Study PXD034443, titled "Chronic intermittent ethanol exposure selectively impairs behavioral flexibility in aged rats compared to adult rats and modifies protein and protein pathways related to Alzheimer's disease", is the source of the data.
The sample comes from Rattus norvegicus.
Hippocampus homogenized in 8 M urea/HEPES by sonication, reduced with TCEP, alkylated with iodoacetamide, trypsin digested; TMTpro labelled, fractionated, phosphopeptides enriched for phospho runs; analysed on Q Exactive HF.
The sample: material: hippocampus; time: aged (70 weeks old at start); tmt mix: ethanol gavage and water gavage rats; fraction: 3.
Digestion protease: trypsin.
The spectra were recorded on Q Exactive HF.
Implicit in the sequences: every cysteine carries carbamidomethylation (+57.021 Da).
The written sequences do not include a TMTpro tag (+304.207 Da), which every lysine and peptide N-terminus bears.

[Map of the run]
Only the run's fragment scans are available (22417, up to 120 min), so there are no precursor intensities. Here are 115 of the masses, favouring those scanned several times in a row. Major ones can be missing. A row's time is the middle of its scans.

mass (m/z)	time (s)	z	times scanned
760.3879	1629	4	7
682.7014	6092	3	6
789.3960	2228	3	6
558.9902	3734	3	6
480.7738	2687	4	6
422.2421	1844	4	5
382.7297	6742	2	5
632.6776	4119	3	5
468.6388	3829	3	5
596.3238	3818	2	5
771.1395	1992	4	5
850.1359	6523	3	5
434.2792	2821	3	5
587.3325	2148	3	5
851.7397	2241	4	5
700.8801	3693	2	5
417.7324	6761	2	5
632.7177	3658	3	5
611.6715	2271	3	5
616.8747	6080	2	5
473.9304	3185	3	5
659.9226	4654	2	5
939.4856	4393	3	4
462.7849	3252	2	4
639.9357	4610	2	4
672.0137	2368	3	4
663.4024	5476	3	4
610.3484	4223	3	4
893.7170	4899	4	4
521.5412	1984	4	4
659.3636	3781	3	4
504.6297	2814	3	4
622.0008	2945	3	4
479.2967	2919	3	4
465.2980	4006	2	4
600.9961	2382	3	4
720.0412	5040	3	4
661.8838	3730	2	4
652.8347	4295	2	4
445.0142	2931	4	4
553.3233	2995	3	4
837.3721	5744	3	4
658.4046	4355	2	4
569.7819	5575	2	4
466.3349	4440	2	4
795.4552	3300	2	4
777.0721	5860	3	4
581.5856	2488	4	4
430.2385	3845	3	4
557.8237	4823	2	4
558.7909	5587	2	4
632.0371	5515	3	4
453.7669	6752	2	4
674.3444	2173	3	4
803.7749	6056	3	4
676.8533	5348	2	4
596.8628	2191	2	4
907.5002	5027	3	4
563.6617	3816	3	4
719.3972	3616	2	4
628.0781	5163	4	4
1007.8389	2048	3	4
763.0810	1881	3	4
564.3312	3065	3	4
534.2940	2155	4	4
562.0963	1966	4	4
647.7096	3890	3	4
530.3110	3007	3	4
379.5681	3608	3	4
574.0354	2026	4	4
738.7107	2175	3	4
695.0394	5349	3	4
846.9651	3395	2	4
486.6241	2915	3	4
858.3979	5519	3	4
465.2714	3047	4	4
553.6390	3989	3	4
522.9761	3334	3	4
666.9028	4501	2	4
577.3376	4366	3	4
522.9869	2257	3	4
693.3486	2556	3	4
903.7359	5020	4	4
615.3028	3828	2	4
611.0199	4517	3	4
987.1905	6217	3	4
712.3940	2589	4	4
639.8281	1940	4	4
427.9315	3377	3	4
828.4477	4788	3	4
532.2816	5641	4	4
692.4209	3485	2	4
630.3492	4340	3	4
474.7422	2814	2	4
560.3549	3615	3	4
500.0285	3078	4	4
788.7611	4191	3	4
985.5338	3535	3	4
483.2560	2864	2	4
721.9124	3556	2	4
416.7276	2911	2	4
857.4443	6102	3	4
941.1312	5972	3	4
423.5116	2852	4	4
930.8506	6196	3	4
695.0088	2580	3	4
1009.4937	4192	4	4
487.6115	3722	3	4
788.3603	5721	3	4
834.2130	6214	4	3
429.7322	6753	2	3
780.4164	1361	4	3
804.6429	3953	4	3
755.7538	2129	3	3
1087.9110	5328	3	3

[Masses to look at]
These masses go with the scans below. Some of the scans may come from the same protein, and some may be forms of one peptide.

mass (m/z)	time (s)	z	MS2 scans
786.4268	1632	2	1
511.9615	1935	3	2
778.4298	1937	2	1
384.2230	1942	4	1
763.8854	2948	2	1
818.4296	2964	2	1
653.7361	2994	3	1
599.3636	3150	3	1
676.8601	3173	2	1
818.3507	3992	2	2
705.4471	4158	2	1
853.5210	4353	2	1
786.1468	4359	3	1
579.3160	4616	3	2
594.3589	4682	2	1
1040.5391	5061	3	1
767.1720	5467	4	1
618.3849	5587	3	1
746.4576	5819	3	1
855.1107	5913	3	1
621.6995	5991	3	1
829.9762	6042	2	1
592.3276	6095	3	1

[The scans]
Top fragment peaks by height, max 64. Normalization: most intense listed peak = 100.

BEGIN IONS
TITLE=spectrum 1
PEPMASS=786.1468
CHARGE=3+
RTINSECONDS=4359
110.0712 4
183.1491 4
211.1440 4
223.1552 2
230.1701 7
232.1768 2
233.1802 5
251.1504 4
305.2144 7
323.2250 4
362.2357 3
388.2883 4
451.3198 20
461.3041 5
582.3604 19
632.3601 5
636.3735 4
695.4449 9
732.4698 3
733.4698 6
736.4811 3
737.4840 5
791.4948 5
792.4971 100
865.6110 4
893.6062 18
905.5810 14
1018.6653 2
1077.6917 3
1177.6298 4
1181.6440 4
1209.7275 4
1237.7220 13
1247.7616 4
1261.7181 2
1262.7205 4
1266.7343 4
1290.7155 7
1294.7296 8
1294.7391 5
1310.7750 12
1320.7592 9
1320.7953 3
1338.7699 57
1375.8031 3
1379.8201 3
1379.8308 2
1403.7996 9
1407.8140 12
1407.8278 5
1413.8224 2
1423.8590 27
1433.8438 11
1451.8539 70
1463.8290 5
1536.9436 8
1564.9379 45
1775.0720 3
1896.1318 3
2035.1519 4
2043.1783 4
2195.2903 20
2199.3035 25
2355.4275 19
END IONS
What it could be:
1) GVKPSCTIIPLMK (prob. 0.99)
Explained peaks: 792.4971 -> y4; 1451.8539 -> b8; 1338.7699 -> b7; 1564.9379 -> b9; 1423.8590 -> a8; 451.3198 -> y1; 582.3604 -> y2; 893.6062 -> b3; 905.5810 -> y5; 1237.7220 -> b6; 1310.7750 -> a7; 1433.8438 -> b8-18; 695.4449 -> y3; 1320.7592 -> b7-18; 1536.9436 -> a9; 305.2144 -> whole tag; 1463.8290 -> y10; 461.3041 -> b2; 1262.7205 -> y8-17; 865.6110 -> a3; 183.1491 -> internal IP-28; 211.1440 -> internal IP; 1209.7275 -> a6; 1077.6917 -> b5; 1896.1318 -> y11; 1775.0720 -> b11; 362.2357 -> b1; 1018.6653 -> y6

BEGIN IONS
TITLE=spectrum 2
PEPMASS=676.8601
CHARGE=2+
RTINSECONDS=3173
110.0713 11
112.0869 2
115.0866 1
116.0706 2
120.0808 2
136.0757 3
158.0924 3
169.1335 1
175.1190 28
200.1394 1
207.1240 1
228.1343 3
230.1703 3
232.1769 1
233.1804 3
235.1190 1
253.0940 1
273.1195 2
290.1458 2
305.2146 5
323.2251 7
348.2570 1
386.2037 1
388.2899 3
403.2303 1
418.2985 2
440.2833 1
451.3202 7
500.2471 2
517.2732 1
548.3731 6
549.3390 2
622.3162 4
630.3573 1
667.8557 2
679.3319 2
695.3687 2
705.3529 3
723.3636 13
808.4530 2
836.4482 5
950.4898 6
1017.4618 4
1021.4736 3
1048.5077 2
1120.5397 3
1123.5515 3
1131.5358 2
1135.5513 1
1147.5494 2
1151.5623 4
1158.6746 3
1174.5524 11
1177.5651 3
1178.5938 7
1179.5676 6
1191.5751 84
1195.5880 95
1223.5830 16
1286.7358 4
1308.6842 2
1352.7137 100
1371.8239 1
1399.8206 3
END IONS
What it could be:
1) YN[Ammonia-loss]GTLNLDR (prob. 0.75)
2) something unlisted (prob. 0.25)
Explained peaks: 1352.7137 -> parent; 175.1190 -> y1; 723.3636 -> b4; 1178.5938 -> b8; 950.4898 -> b6; 305.2146 -> whole tag; 836.4482 -> b5; 622.3162 -> b3; 705.3529 -> b4-18; 136.0757 -> imm(Y); 158.0924 -> y1-17; 273.1195 -> y2-17; 500.2471 -> y4-17; 667.8557 -> parent-18^2; 808.4530 -> a5; 112.0869 -> imm(R-17); 695.3687 -> a4; 290.1458 -> y2; 386.2037 -> y3-17; 517.2732 -> y4; 440.2833 -> a1; 403.2303 -> y3; 630.3573 -> y5

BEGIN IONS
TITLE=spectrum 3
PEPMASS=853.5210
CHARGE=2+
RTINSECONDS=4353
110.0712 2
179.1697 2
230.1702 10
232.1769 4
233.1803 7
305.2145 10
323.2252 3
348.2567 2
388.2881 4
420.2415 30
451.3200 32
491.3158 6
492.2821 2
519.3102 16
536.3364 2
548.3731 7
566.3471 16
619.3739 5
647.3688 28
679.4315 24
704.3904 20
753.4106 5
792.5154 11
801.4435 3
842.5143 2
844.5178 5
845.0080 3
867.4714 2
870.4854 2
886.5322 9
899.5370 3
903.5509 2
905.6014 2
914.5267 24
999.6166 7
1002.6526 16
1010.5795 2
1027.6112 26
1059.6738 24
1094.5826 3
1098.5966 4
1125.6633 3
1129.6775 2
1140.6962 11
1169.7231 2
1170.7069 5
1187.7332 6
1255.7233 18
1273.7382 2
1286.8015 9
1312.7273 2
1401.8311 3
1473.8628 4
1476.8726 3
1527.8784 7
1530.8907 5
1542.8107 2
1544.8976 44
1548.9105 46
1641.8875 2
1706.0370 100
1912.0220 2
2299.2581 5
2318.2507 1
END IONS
What it could be:
1) DVQGPLILDK (prob. 0.99)
Explained peaks: 1706.0370 -> parent; 451.3200 -> y1; 420.2415 -> b1; 647.3688 -> b3; 1027.6112 -> b7; 1059.6738 -> y7; 679.4315 -> y3; 914.5267 -> b6; 704.3904 -> b4; 1255.7233 -> b9; 566.3471 -> y2; 519.3102 -> b2; 1002.6526 -> y6; 1140.6962 -> b8; 792.5154 -> y4; 305.2145 -> whole tag; 886.5322 -> a6; 1286.8015 -> y9; 999.6166 -> a7; 1187.7332 -> y8; 491.3158 -> a2; 619.3739 -> a3; 1170.7069 -> y8-17; 844.5178 -> parent-18^2; 801.4435 -> b5; 845.0080 -> parent-17^2; 1010.5795 -> b7-17; 1169.7231 -> y8-18; 905.6014 -> y5

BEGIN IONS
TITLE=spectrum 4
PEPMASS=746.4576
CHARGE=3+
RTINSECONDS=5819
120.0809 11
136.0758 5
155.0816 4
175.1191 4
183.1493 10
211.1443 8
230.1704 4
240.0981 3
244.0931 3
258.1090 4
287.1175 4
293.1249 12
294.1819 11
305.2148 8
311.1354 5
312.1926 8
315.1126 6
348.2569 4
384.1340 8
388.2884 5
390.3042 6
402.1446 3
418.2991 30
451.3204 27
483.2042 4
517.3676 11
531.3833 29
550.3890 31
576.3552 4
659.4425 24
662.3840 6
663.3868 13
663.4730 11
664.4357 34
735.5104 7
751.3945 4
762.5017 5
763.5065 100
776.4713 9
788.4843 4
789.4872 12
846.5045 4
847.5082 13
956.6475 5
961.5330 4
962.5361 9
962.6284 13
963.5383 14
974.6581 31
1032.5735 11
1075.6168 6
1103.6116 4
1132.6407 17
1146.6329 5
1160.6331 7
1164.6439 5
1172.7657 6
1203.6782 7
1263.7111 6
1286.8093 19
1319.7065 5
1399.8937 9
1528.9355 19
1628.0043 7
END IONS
What it could be:
1) IVFVPGCSVPLTIVK (prob. 0.99)
Explained peaks: 763.5065 -> b4; 664.4357 -> b3; 550.3890 -> y2; 974.6581 -> y6; 418.2991 -> b1; 451.3204 -> y1; 663.4730 -> y3; 120.0809 -> imm(F); 294.1819 -> internal PLT-18; 517.3676 -> b2; 183.1493 -> internal PL-28; 312.1926 -> internal PLT; 211.1443 -> internal PL; 305.2148 -> whole tag; 735.5104 -> a4; 1263.7111 -> b9; 315.1126 -> internal PGC; 390.3042 -> a1; 1146.6329 -> b8-18; 1164.6439 -> b8; 956.6475 -> y6-18; 155.0816 -> internal PG; 402.1446 -> internal PGCS

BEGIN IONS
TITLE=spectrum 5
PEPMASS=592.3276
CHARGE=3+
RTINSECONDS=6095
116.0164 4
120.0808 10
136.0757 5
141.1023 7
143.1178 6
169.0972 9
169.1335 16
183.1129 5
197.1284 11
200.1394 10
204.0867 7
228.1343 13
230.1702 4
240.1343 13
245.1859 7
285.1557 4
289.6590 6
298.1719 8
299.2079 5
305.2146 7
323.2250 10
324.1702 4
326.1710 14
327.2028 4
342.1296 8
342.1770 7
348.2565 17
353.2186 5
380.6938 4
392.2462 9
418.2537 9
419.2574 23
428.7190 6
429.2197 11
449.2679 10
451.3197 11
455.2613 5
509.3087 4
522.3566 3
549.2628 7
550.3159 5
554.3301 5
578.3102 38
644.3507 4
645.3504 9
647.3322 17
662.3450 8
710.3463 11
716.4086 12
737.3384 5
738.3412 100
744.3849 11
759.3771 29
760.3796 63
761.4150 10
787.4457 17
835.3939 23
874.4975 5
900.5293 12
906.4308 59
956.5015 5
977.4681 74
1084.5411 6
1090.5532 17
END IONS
What it could be:
1) SGECPAAIVGGINLL (prob. 0.99)
Explained peaks: 738.3412 -> b4; 977.4681 -> b7; 906.4308 -> b6; 578.3102 -> b3; 835.3939 -> b5; 1090.5532 -> b8; 228.1343 -> internal GGI; 240.1343 -> internal PAA; 710.3463 -> a4; 449.2679 -> b2; 392.2462 -> b1; 305.2146 -> whole tag; 245.1859 -> y2; 342.1770 -> internal GGIN; 550.3159 -> a3; 353.2186 -> internal PAAI; 509.3087 -> internal PAAIVG; 327.2028 -> internal IVGG; 285.1557 -> internal GIN

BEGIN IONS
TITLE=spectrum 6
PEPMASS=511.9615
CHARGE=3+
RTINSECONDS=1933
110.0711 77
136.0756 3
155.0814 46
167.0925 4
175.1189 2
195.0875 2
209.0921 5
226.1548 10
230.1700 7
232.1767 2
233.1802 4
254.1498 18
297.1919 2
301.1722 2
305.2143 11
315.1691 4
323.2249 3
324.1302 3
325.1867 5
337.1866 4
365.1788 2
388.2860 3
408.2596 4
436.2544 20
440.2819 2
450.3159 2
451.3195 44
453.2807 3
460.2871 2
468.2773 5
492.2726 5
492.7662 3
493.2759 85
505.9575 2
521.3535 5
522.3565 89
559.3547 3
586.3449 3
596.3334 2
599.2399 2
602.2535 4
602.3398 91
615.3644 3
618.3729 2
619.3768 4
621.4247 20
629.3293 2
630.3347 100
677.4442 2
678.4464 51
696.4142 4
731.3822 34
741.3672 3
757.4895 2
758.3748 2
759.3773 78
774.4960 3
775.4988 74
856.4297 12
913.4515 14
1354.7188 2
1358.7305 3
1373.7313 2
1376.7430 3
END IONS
What it could be:
1) MGHEPGVAK (prob. 0.99)
Explained peaks: 630.3347 -> b3; 602.3398 -> a3; 522.3565 -> y2; 493.2759 -> b2; 759.3773 -> b4; 110.0711 -> imm(H); 775.4988 -> y5; 678.4464 -> y4; 155.0814 -> internal PG; 451.3195 -> y1; 731.3822 -> a4; 621.4247 -> y3; 436.2544 -> b1; 254.1498 -> internal PGV; 913.4515 -> b6; 856.4297 -> b5; 305.2143 -> whole tag; 325.1867 -> internal PGVA; 167.0925 -> internal GH-28; 408.2596 -> a1; 741.3672 -> b4-18; 324.1302 -> internal GHE; 195.0875 -> internal GH; 505.9575 -> parent-18^3

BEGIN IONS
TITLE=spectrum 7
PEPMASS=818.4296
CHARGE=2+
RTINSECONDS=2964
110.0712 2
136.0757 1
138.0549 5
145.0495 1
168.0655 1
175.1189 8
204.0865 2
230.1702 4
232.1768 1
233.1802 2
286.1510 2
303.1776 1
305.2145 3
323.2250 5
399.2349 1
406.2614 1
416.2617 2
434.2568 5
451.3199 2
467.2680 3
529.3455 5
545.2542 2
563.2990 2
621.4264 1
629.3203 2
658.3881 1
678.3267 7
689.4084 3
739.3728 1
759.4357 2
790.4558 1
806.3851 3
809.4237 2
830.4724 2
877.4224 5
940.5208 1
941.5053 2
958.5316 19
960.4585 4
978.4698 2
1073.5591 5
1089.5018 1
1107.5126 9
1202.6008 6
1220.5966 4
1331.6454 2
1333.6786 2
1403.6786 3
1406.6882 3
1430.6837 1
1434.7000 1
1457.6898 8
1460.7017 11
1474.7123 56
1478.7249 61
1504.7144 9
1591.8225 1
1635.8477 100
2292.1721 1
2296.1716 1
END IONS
What it could be:
1) EEDQATEILQR (prob. 0.99)
Explained peaks: 1635.8477 -> parent; 958.5316 -> y8; 1107.5126 -> b7; 175.1189 -> y1; 678.3267 -> b3; 1202.6008 -> y10; 1073.5591 -> y9; 529.3455 -> y4; 434.2568 -> b1; 877.4224 -> b5; 1220.5966 -> b8; 960.4585 -> b6-18; 806.3851 -> b4; 305.2145 -> whole tag; 941.5053 -> y8-17; 830.4724 -> y7; 809.4237 -> parent-18^2; 1333.6786 -> b9; 286.1510 -> y2-17; 563.2990 -> b2; 978.4698 -> b6; 759.4357 -> y6; 416.2617 -> y3; 1089.5018 -> b7-18; 940.5208 -> y8-18; 399.2349 -> y3-17; 406.2614 -> a1; 303.1776 -> y2; 658.3881 -> y5

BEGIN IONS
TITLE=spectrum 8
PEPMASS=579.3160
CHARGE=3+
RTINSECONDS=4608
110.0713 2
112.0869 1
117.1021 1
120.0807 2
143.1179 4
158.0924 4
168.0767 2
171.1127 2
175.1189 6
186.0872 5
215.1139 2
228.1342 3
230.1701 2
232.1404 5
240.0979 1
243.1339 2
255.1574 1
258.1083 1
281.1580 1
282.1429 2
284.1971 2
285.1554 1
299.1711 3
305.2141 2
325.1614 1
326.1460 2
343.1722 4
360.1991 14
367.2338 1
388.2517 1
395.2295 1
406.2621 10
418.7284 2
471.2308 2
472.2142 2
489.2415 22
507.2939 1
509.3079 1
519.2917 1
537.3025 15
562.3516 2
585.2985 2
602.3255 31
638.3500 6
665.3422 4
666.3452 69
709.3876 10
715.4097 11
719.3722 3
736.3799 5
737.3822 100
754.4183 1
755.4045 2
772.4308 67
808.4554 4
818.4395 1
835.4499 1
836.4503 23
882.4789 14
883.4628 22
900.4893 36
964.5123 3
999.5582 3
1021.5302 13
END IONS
What it could be:
1) TMEAVQGLLEQGR (prob. 0.99)
Explained peaks: 737.3822 -> b4; 666.3452 -> b3; 772.4308 -> y7; 900.4893 -> y8; 602.3255 -> y5; 836.4503 -> b5; 489.2415 -> y4; 883.4628 -> y8-17; 537.3025 -> b2; 882.4789 -> y8-18; 360.1991 -> y3; 1021.5302 -> b7; 715.4097 -> y6; 709.3876 -> a4; 406.2621 -> b1; 175.1189 -> y1; 638.3500 -> a3; 186.0872 -> internal QG; 232.1404 -> y2; 143.1179 -> internal AV-28; 158.0924 -> y1-17; 808.4554 -> a5; 343.1722 -> y3-17; 719.3722 -> b4-18; 964.5123 -> b6; 999.5582 -> y9; 299.1711 -> internal AVQ; 228.1342 -> internal VQ; 471.2308 -> y4-18; 243.1339 -> internal LE; 171.1127 -> internal AV; 755.4045 -> y7-17; 585.2985 -> y5-17; 472.2142 -> y4-17; 305.2141 -> whole tag; 215.1139 -> y2-17; 284.1971 -> internal GLL; 818.4395 -> b5-18; 258.1083 -> internal EQ; 285.1554 -> internal VQG; 112.0869 -> imm(R-17); 519.2917 -> b2-18; 240.0979 -> internal EQ-18; 509.3079 -> a2; 754.4183 -> y7-18

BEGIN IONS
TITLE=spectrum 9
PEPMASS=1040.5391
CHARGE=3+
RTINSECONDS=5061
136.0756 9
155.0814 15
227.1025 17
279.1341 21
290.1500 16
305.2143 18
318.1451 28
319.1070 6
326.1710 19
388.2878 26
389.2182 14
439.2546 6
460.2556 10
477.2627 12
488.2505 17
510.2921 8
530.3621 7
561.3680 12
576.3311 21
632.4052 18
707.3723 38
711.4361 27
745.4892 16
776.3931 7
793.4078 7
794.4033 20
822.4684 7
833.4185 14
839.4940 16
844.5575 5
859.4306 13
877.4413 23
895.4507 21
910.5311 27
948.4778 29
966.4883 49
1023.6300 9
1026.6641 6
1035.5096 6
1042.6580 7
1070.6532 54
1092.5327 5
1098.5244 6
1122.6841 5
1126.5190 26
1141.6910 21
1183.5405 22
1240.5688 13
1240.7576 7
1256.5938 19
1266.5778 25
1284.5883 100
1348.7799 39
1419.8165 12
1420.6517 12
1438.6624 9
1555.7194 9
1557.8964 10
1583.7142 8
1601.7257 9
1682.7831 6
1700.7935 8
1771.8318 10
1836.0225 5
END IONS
What it could be:
1) GDVMSTACGTPGYVAPEVLAQKPY (prob. 0.99)
Explained peaks: 1284.5883 -> b10; 966.4883 -> b7; 1348.7799 -> y9; 707.3723 -> b4; 948.4778 -> b7-18; 318.1451 -> internal PGY; 711.4361 -> y3; 910.5311 -> y5; 1126.5190 -> b8; 1266.5778 -> b10-18; 877.4413 -> b6-18; 1183.5405 -> b9; 895.4507 -> b6; 576.3311 -> b3; 279.1341 -> y2; 794.4033 -> b5; 326.1710 -> internal PEV; 1256.5938 -> a10; 632.4052 -> internal AQK; 305.2143 -> whole tag; 488.2505 -> internal PGYVA; 227.1025 -> internal PE; 839.4940 -> y4; 745.4892 -> internal LAQK; 155.0814 -> internal PG; 561.3680 -> internal QK; 477.2627 -> b2; 1419.8165 -> y10; 1420.6517 -> b12-18; 1771.8318 -> b15; 1601.7257 -> b13; 136.0756 -> imm(Y); 1438.6624 -> b12; 1583.7142 -> b13-18; 1700.7935 -> b14; 510.2921 -> internal PEVLA; 822.4684 -> y4-17; 530.3621 -> internal KP; 776.3931 -> b5-18; 439.2546 -> internal PEVL; 319.1070 -> internal CGT; 1098.5244 -> a8; 1682.7831 -> b14-18; 1836.0225 -> y14; 1122.6841 -> y7

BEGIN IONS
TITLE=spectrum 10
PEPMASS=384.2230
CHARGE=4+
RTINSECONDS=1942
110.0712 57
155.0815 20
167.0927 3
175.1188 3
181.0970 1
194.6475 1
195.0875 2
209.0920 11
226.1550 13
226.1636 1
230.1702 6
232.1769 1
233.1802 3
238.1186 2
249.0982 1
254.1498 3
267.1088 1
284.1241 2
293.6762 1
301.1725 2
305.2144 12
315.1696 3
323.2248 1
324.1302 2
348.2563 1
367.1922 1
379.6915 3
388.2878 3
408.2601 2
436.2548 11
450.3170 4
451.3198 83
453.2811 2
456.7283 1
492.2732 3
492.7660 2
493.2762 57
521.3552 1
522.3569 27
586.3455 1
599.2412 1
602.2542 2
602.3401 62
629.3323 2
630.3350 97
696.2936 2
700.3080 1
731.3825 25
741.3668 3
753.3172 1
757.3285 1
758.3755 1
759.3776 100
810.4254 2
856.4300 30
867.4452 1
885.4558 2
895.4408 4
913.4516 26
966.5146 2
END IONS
Same neutral mass as scan 6, at another charge and at about the same time. Shared peaks include scan 6's b1, b2, b3, b4, b5, b6, y1 and y2.
What it could be:
1) MGHEPGVAK (prob. 0.99)
Explained peaks: 759.3776 -> b4; 630.3350 -> b3; 451.3198 -> y1; 602.3401 -> a3; 110.0712 -> imm(H); 493.2762 -> b2; 856.4300 -> b5; 522.3569 -> y2; 913.4516 -> b6; 731.3825 -> a4; 155.0815 -> internal PG; 305.2144 -> whole tag; 436.2548 -> b1; 895.4408 -> b6-18; 741.3668 -> b4-18; 167.0927 -> internal GH-28; 254.1498 -> internal PGV; 408.2601 -> a1; 284.1241 -> internal EPG; 195.0875 -> internal GH; 324.1302 -> internal GHE; 885.4558 -> a6; 267.1088 -> internal HE; 226.1636 -> y1^2; 249.0982 -> internal HE-18

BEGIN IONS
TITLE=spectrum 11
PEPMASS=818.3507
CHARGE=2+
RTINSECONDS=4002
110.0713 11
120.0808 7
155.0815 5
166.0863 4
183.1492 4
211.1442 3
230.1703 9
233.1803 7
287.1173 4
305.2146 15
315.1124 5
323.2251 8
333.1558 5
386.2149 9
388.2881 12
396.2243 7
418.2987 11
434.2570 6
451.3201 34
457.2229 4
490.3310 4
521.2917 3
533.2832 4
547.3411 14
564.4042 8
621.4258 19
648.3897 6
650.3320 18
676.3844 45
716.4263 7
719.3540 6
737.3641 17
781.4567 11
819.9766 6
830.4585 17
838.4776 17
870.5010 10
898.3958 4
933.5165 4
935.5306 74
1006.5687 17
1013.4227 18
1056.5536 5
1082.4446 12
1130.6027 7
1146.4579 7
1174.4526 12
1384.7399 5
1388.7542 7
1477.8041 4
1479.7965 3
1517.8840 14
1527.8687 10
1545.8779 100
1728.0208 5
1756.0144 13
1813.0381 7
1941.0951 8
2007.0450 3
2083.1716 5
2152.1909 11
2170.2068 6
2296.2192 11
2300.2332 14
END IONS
What it could be: none found

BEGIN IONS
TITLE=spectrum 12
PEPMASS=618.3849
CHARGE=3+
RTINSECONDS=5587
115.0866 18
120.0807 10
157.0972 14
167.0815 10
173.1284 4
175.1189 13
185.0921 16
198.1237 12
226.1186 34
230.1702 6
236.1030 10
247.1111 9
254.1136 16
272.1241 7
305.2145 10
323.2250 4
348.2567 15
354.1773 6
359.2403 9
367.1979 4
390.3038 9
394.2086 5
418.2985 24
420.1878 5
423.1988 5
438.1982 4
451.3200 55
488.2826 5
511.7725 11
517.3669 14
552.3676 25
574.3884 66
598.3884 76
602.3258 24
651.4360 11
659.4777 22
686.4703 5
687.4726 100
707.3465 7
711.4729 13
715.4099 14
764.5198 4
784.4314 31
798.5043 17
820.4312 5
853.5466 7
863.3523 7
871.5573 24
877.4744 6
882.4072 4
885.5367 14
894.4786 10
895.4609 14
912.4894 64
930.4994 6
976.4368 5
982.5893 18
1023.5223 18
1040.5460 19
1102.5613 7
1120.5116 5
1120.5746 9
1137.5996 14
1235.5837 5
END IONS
What it could be:
1) IVGIPSPSSLFK (prob. 0.99)
Explained peaks: 687.4726 -> b4; 598.3884 -> y2; 574.3884 -> b3; 451.3200 -> y1; 871.5573 -> b6; 418.2985 -> b1; 659.4777 -> a4; 982.5893 -> y6; 798.5043 -> y4; 254.1136 -> internal SPS-18; 185.0921 -> internal PS; 517.3669 -> b2; 885.5367 -> y5; 157.0972 -> internal VG; 711.4729 -> y3; 120.0807 -> imm(F); 305.2145 -> whole tag; 167.0815 -> internal PS-18; 390.3038 -> a1; 853.5466 -> b6-18; 272.1241 -> internal SPS

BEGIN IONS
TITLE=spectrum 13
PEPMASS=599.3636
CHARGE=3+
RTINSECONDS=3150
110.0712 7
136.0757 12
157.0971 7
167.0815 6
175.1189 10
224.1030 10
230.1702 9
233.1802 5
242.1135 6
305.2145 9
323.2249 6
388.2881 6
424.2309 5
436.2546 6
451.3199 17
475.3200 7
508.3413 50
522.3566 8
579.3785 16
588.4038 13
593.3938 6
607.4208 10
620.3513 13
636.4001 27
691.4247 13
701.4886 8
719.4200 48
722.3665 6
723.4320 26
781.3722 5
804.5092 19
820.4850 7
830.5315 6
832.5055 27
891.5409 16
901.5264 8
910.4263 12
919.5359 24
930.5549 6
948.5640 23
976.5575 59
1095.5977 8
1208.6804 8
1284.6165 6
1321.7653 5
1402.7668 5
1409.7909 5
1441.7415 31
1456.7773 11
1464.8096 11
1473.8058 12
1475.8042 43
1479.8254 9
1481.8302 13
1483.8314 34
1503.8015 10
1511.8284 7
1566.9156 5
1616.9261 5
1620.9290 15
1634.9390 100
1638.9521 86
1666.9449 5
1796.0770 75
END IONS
What it could be:
1) AVLLTGEQGTAK (prob. 0.90)
Explained peaks: 1796.0770 -> parent; 451.3199 -> y1; 588.4038 -> b3; 305.2145 -> whole tag; 701.4886 -> b4; 1208.6804 -> y9; 1095.5977 -> y8; 522.3566 -> y2; 475.3200 -> b2; 1321.7653 -> y10

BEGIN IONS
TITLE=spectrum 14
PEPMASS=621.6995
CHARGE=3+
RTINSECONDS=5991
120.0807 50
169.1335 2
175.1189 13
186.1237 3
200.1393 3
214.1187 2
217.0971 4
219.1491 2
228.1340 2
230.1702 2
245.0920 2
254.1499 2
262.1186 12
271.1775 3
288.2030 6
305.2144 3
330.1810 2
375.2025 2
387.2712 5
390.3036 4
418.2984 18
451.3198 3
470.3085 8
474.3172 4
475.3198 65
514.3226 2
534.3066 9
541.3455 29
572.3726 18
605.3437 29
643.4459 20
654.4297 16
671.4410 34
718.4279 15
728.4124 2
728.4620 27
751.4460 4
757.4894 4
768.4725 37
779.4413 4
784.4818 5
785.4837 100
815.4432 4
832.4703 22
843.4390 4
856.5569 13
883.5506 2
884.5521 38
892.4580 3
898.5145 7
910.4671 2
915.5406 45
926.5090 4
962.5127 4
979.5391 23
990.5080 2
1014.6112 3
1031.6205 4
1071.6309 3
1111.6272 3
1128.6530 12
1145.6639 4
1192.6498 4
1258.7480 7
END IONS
What it could be:
1) LGPVGGVFNLAM[Oxidation]VLR (prob. 0.99)
Explained peaks: 785.4837 -> b6; 475.3198 -> b2; 120.0807 -> imm(F); 915.5406 -> y8-64; 884.5521 -> b7; 768.4725 -> y7-64; 671.4410 -> b4; 541.3455 -> y5-64; 605.3437 -> y5; 728.4620 -> b5; 979.5391 -> y8; 832.4703 -> y7; 643.4459 -> a4; 572.3726 -> b3; 418.2984 -> b1; 654.4297 -> y6-64; 718.4279 -> y6; 175.1189 -> y1; 856.5569 -> a7; 262.1186 -> internal FN; 1128.6530 -> y11-64; 534.3066 -> y4; 470.3085 -> y4-64; 1258.7480 -> b10; 288.2030 -> y2; 387.2712 -> y3; 757.4894 -> a6; 1031.6205 -> b8; 1192.6498 -> y11; 815.4432 -> y7-17; 962.5127 -> y8-17; 1145.6639 -> b9; 390.3036 -> a1; 1071.6309 -> y10-64; 200.1393 -> internal NL-28; 271.1775 -> y2-17; 305.2144 -> whole tag; 1014.6112 -> y9-64; 375.2025 -> internal FNL; 214.1187 -> internal VGG; 228.1340 -> internal NL; 254.1499 -> internal GPV

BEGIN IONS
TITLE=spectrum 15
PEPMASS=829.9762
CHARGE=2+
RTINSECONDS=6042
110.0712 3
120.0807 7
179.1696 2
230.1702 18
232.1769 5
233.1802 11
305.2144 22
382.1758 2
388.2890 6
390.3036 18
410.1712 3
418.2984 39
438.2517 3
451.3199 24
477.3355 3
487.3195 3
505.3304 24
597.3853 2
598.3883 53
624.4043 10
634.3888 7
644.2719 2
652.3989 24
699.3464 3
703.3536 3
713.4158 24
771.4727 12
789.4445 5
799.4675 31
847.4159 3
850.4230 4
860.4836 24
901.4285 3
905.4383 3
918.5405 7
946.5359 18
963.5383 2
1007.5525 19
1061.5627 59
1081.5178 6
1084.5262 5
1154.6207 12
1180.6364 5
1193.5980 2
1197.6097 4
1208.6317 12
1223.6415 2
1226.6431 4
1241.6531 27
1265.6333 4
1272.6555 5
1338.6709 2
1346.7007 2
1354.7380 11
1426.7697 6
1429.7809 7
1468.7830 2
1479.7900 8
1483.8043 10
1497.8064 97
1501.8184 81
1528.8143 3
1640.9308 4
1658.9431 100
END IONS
What it could be:
1) LSFFFDFK (prob. 0.99)
Explained peaks: 1658.9431 -> parent; 1061.5627 -> b6; 598.3883 -> y2; 418.2984 -> b1; 799.4675 -> b4; 1241.6531 -> y7; 713.4158 -> y3; 451.3199 -> y1; 860.4836 -> y4; 652.3989 -> b3; 505.3304 -> b2; 305.2144 -> whole tag; 1007.5525 -> y5; 390.3036 -> a1; 946.5359 -> b5; 1208.6317 -> b7; 1154.6207 -> y6; 771.4727 -> a4; 624.4043 -> a3; 120.0807 -> imm(F); 634.3888 -> b3-18; 918.5405 -> a5; 1180.6364 -> a7; 487.3195 -> b2-18; 410.1712 -> internal FFD; 477.3355 -> a2; 1223.6415 -> y7-18; 382.1758 -> internal SFF

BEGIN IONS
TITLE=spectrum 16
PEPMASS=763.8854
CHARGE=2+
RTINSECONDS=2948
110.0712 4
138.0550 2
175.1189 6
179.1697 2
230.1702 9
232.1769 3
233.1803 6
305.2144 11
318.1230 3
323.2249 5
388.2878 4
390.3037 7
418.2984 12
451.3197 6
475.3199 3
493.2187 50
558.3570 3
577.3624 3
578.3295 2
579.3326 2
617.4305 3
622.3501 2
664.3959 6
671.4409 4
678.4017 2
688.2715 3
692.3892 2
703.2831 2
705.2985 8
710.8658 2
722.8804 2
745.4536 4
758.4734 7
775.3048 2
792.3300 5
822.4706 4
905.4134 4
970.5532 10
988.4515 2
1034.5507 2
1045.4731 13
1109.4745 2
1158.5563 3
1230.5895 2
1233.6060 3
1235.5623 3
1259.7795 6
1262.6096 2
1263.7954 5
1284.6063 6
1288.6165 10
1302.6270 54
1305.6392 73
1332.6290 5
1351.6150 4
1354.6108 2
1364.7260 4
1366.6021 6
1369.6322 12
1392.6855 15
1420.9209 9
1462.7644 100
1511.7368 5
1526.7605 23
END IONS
What it could be:
1) LGM[Oxidation]LSPDGTCR (prob. 0.99)
Explained peaks: 493.2187 -> y4; 1526.7605 -> parent; 1045.4731 -> y10-64; 418.2984 -> b1; 305.2144 -> whole tag; 970.5532 -> b7-64; 705.2985 -> y6; 758.4734 -> b5-64; 390.3037 -> a1; 175.1189 -> y1; 792.3300 -> y7; 905.4134 -> y8; 671.4409 -> b4-64; 822.4706 -> b5; 688.2715 -> y6-17; 475.3199 -> b2; 318.1230 -> y2-17; 558.3570 -> b3-64; 1034.5507 -> b7; 1109.4745 -> y10; 775.3048 -> y7-17; 988.4515 -> y9-64; 622.3501 -> b3

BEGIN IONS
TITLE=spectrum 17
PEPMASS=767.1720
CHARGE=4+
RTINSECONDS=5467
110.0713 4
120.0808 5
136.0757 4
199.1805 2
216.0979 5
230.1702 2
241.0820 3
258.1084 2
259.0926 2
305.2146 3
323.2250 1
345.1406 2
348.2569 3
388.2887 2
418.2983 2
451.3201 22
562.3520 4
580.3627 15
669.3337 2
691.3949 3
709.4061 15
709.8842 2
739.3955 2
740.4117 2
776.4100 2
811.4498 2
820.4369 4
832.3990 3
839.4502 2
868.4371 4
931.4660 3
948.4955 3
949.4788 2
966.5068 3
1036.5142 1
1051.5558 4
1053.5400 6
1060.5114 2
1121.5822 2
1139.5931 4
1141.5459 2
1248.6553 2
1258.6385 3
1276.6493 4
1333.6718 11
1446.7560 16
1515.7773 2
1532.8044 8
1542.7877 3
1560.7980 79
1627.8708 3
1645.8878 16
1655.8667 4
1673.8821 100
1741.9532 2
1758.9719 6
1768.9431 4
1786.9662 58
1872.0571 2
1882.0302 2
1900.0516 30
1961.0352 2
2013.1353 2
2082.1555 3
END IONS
What it could be:
1) AYAEELASHGLNIILISQEEEK (prob. 0.99)
Explained peaks: 1673.8821 -> b13; 1560.7980 -> b12; 1786.9662 -> b14; 1900.0516 -> b15; 451.3201 -> y1; 1645.8878 -> a13; 1446.7560 -> b11; 580.3627 -> y2; 709.4061 -> y3; 1333.6718 -> b10; 1532.8044 -> a12; 1053.5400 -> y6; 1758.9719 -> a14; 216.0979 -> internal SQ; 868.4371 -> b5; 1139.5931 -> b8; 1768.9431 -> b14-18; 1276.6493 -> b9; 562.3520 -> y2-18; 136.0757 -> imm(Y); 820.4369 -> y4-18; 110.0713 -> imm(H); 1655.8667 -> b13-18; 691.3949 -> y3-18; 1542.7877 -> b12-18; 241.0820 -> internal EE-18; 2082.1555 -> b17-18; 348.2569 -> a1; 305.2146 -> whole tag; 966.5068 -> y5; 948.4955 -> y5-18; 1258.6385 -> b9-18; 1872.0571 -> a15; 345.1406 -> internal SQE; 739.3955 -> b4; 1882.0302 -> b15-18; 2013.1353 -> b16; 949.4788 -> y5-17; 259.0926 -> internal EE; 258.1084 -> internal QE; 1121.5822 -> b8-18; 1248.6553 -> a9; 1036.5142 -> y6-17

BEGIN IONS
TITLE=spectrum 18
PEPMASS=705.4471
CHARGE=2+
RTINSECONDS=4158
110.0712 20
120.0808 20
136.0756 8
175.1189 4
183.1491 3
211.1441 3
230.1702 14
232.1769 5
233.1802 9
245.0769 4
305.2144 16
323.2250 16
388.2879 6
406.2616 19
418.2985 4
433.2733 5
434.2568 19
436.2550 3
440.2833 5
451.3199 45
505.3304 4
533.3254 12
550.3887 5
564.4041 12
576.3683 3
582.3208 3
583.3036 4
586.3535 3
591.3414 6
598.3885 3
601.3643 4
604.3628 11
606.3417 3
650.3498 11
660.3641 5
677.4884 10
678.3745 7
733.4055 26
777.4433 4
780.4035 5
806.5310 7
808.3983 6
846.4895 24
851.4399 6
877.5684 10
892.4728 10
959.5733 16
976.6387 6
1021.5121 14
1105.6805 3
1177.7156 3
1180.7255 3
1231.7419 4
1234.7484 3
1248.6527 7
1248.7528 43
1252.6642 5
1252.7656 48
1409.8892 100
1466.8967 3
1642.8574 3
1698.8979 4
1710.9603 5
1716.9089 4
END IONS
What it could be:
1) EVAELLK (prob. 0.99)
Explained peaks: 1409.8892 -> parent; 451.3199 -> y1; 733.4055 -> b4; 846.4895 -> b5; 406.2616 -> a1; 434.2568 -> b1; 305.2144 -> whole tag; 959.5733 -> b6; 564.4041 -> y2; 533.3254 -> b2; 604.3628 -> b3; 877.5684 -> y5; 677.4884 -> y3; 806.5310 -> y4; 976.6387 -> y6; 505.3304 -> a2; 576.3683 -> a3; 586.3535 -> b3-18

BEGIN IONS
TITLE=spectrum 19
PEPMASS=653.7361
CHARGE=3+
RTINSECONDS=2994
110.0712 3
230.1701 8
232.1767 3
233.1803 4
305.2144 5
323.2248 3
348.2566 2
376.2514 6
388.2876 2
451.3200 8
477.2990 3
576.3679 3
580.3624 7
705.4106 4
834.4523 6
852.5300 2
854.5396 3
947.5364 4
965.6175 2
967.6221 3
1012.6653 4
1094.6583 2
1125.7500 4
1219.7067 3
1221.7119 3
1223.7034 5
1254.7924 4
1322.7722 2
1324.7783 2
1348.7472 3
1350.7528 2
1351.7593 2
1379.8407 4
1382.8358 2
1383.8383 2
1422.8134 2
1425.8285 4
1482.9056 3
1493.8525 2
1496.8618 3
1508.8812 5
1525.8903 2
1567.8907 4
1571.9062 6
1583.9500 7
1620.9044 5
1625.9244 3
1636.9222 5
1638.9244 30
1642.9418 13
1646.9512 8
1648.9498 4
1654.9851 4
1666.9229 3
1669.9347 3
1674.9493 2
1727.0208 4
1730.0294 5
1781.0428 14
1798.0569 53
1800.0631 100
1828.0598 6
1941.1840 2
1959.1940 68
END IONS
What it could be:
1) ATVEELKEK (prob. 0.99)
Explained peaks: 1959.1940 -> parent; 451.3200 -> y1; 1583.9500 -> y8; 580.3624 -> y2; 834.4523 -> b5; 376.2514 -> b1; 305.2144 -> whole tag; 1508.8812 -> b8; 1012.6653 -> y3; 705.4106 -> b4; 1379.8407 -> b7; 1254.7924 -> y5; 947.5364 -> b6; 1125.7500 -> y4; 576.3679 -> b3; 477.2990 -> b2; 1482.9056 -> y7; 1383.8383 -> y6; 348.2566 -> a1

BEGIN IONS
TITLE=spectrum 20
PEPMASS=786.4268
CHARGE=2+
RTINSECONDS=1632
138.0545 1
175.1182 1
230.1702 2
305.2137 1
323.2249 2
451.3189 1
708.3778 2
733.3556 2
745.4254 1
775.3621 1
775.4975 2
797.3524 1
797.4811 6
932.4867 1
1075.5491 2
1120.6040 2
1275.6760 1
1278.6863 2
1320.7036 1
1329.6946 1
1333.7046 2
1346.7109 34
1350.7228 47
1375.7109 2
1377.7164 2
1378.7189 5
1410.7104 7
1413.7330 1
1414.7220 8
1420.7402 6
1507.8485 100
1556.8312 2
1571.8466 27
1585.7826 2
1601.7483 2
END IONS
What it could be:
1) M[Oxidation]GHEPGVAK + a sodium ion in place of a proton (+21.982 Da) (site open) (prob. 0.40)
2) something unlisted (prob. 0.60)
Explained peaks: 1571.8466 -> parent; 733.3556 -> b4-64; 775.4975 -> y5; 1120.6040 -> y8; 305.2137 -> whole tag; 451.3189 -> y1; 797.3524 -> b4

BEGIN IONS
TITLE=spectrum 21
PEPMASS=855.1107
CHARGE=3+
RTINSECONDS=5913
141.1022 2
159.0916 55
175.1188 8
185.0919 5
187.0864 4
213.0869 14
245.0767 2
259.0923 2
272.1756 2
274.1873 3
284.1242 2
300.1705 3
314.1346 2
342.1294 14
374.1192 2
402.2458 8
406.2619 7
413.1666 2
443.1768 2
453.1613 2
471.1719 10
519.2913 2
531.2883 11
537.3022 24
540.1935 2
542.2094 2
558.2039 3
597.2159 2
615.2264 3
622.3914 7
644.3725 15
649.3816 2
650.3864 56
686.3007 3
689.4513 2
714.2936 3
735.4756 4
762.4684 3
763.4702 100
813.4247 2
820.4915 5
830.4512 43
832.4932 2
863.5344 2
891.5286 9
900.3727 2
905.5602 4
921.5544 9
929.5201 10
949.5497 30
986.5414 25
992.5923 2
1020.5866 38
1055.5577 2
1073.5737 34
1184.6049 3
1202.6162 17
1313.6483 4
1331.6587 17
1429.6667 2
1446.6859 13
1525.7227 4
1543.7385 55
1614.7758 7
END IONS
What it could be:
1) TMILWAPDEESGVWLEQVR (prob. 0.99)
Explained peaks: 763.4702 -> b4; 650.3864 -> b3; 1543.7385 -> y13; 159.0916 -> imm(W); 830.4512 -> y6; 1020.5866 -> b6; 1073.5737 -> y9; 949.5497 -> b5; 986.5414 -> y8; 537.3022 -> b2; 1331.6587 -> y11; 1202.6162 -> y10; 644.3725 -> y5; 213.0869 -> internal PD; 342.1294 -> internal PDE; 1446.6859 -> y12; 531.2883 -> y4; 471.1719 -> internal PDEE; 929.5201 -> y7; 921.5544 -> a5; 175.1188 -> y1; 402.2458 -> y3; 622.3914 -> a3; 406.2619 -> b1; 1614.7758 -> y14; 185.0919 -> internal PD-28; 1313.6483 -> y11-18; 1525.7227 -> y13-18; 735.4756 -> a4; 274.1873 -> y2; 615.2264 -> internal PDEESG; 1184.6049 -> y10-18; 300.1705 -> internal LW; 558.2039 -> internal PDEES; 813.4247 -> y6-17; 1055.5577 -> y9-18; 245.0767 -> internal DE; 259.0923 -> internal EE; 992.5923 -> a6; 272.1756 -> internal LW-28; 1429.6667 -> y12-17; 374.1192 -> internal DEE; 284.1242 -> internal APD; 413.1666 -> internal APDE; 519.2913 -> b2-18

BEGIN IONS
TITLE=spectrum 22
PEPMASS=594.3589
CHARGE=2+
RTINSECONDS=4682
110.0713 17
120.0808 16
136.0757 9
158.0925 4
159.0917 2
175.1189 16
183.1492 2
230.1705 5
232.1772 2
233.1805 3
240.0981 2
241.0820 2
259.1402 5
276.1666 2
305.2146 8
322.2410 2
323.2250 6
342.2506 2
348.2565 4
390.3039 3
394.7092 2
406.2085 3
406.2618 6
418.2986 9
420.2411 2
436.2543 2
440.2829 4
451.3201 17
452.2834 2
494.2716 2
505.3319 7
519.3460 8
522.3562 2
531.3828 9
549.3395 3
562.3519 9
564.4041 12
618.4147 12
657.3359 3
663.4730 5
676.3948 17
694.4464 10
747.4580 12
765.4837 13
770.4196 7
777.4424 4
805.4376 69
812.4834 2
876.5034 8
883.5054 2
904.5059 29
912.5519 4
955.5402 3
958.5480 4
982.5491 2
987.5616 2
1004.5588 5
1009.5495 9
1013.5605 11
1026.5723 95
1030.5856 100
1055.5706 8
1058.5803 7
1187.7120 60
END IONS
What it could be:
1) LLYAFTR (prob. 0.99)
Explained peaks: 1187.7120 -> parent; 120.0808 -> imm(F); 175.1189 -> y1; 765.4837 -> b4; 694.4464 -> b3; 531.3828 -> b2; 418.2986 -> b1; 136.0757 -> imm(Y); 305.2146 -> whole tag; 770.4196 -> y6; 259.1402 -> y2-17; 912.5519 -> b5; 158.0925 -> y1-17; 390.3039 -> a1; 406.2085 -> y3-17; 657.3359 -> y5; 494.2716 -> y4; 276.1666 -> y2

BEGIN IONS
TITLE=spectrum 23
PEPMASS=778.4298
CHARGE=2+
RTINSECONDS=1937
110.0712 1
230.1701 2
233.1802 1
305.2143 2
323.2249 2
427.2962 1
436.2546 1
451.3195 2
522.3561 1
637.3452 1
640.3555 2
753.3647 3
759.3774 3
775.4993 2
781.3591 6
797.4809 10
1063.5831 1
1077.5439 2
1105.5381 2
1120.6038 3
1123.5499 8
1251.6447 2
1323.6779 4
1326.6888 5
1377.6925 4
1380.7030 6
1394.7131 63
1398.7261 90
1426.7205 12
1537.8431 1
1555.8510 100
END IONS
What it could be:
1) MGHEPGVAK + a sodium ion in place of a proton (+21.982 Da) (site open) (prob. 0.40)
2) something unlisted (prob. 0.60)
Explained peaks: 1555.8510 -> parent; 781.3591 -> b4; 753.3647 -> a4; 1120.6038 -> y8; 775.4993 -> y5; 305.2143 -> whole tag; 1077.5439 -> a8; 1105.5381 -> b8; 451.3195 -> y1; 436.2546 -> b1; 110.0712 -> imm(H); 1063.5831 -> y7; 522.3561 -> y2

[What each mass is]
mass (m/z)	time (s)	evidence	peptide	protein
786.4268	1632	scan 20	M[Oxidation]GHEPGVAK and a sodium ion in place of a proton (+21.982 Da), position not fixed by the fragments (only a guess)	Cldn11, if the peptide is right
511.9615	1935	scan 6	MGHEPGVAK	Cldn11
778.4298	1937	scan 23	MGHEPGVAK, carrying a sodium ion in place of a proton (+21.982 Da) at an undetermined site (only a guess)	Cldn11, if the peptide is right
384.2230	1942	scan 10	MGHEPGVAK	Cldn11
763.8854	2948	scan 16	LGM[Oxidation]LSPDGTCR	Fasn
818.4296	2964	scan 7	EEDQATEILQR	Slc2a3
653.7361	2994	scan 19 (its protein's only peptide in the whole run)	ATVEELKEK	Luc7l3 (rests on one peptide)
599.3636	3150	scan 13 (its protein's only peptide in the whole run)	AVLLTGEQGTAK	Dnah8 (rests on one peptide)
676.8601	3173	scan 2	YN[Ammonia-loss]GTLNLDR (uncertain)	Fasn, if the peptide is right
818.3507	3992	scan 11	unassigned	-
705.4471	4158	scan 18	EVAELLK	Fasn
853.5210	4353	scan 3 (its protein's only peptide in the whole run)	DVQGPLILDK	Ndufaf1 (rests on one peptide)
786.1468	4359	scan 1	GVKPSCTIIPLMK	Fasn
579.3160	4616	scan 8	TMEAVQGLLEQGR	Fasn
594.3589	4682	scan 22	LLYAFTR	Rars1 (or a close relative)
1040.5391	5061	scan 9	GDVMSTACGTPGYVAPEVLAQKPY	Camk1d
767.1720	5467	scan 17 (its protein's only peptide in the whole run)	AYAEELASHGLNIILISQEEEK	Hsdl1 (rests on one peptide)
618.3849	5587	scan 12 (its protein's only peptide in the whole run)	IVGIPSPSSLFK	Fryl (rests on one peptide)
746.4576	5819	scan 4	IVFVPGCSVPLTIVK	Rars1
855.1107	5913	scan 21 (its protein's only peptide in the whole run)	TMILWAPDEESGVWLEQVR	Elp2 (rests on one peptide)
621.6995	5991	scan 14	LGPVGGVFNLAM[Oxidation]VLR	Fasn
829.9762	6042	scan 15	LSFFFDFK	Fasn
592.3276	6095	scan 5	SGECPAAIVGGINLL	Fasn

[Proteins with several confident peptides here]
- Scans 1, 5, 8, 14, 15, 16 and 18: 7 peptides of Fatty acid synthase (Fasn, P12785). These scans cover residues 144-151, 177-191, 203-213, 430-442, 774-786, 1803-1809 and 1956-1970 of its 2505 residues. Scan 2 may belong here too.
- Scans 4 and 22: 2 peptides of Arginine--tRNA ligase, cytoplasmic (Rars1, P40329). These scans cover residues 363-377 and 534-540 of its 660 residues. 1 of the peptides could also come from a close relative.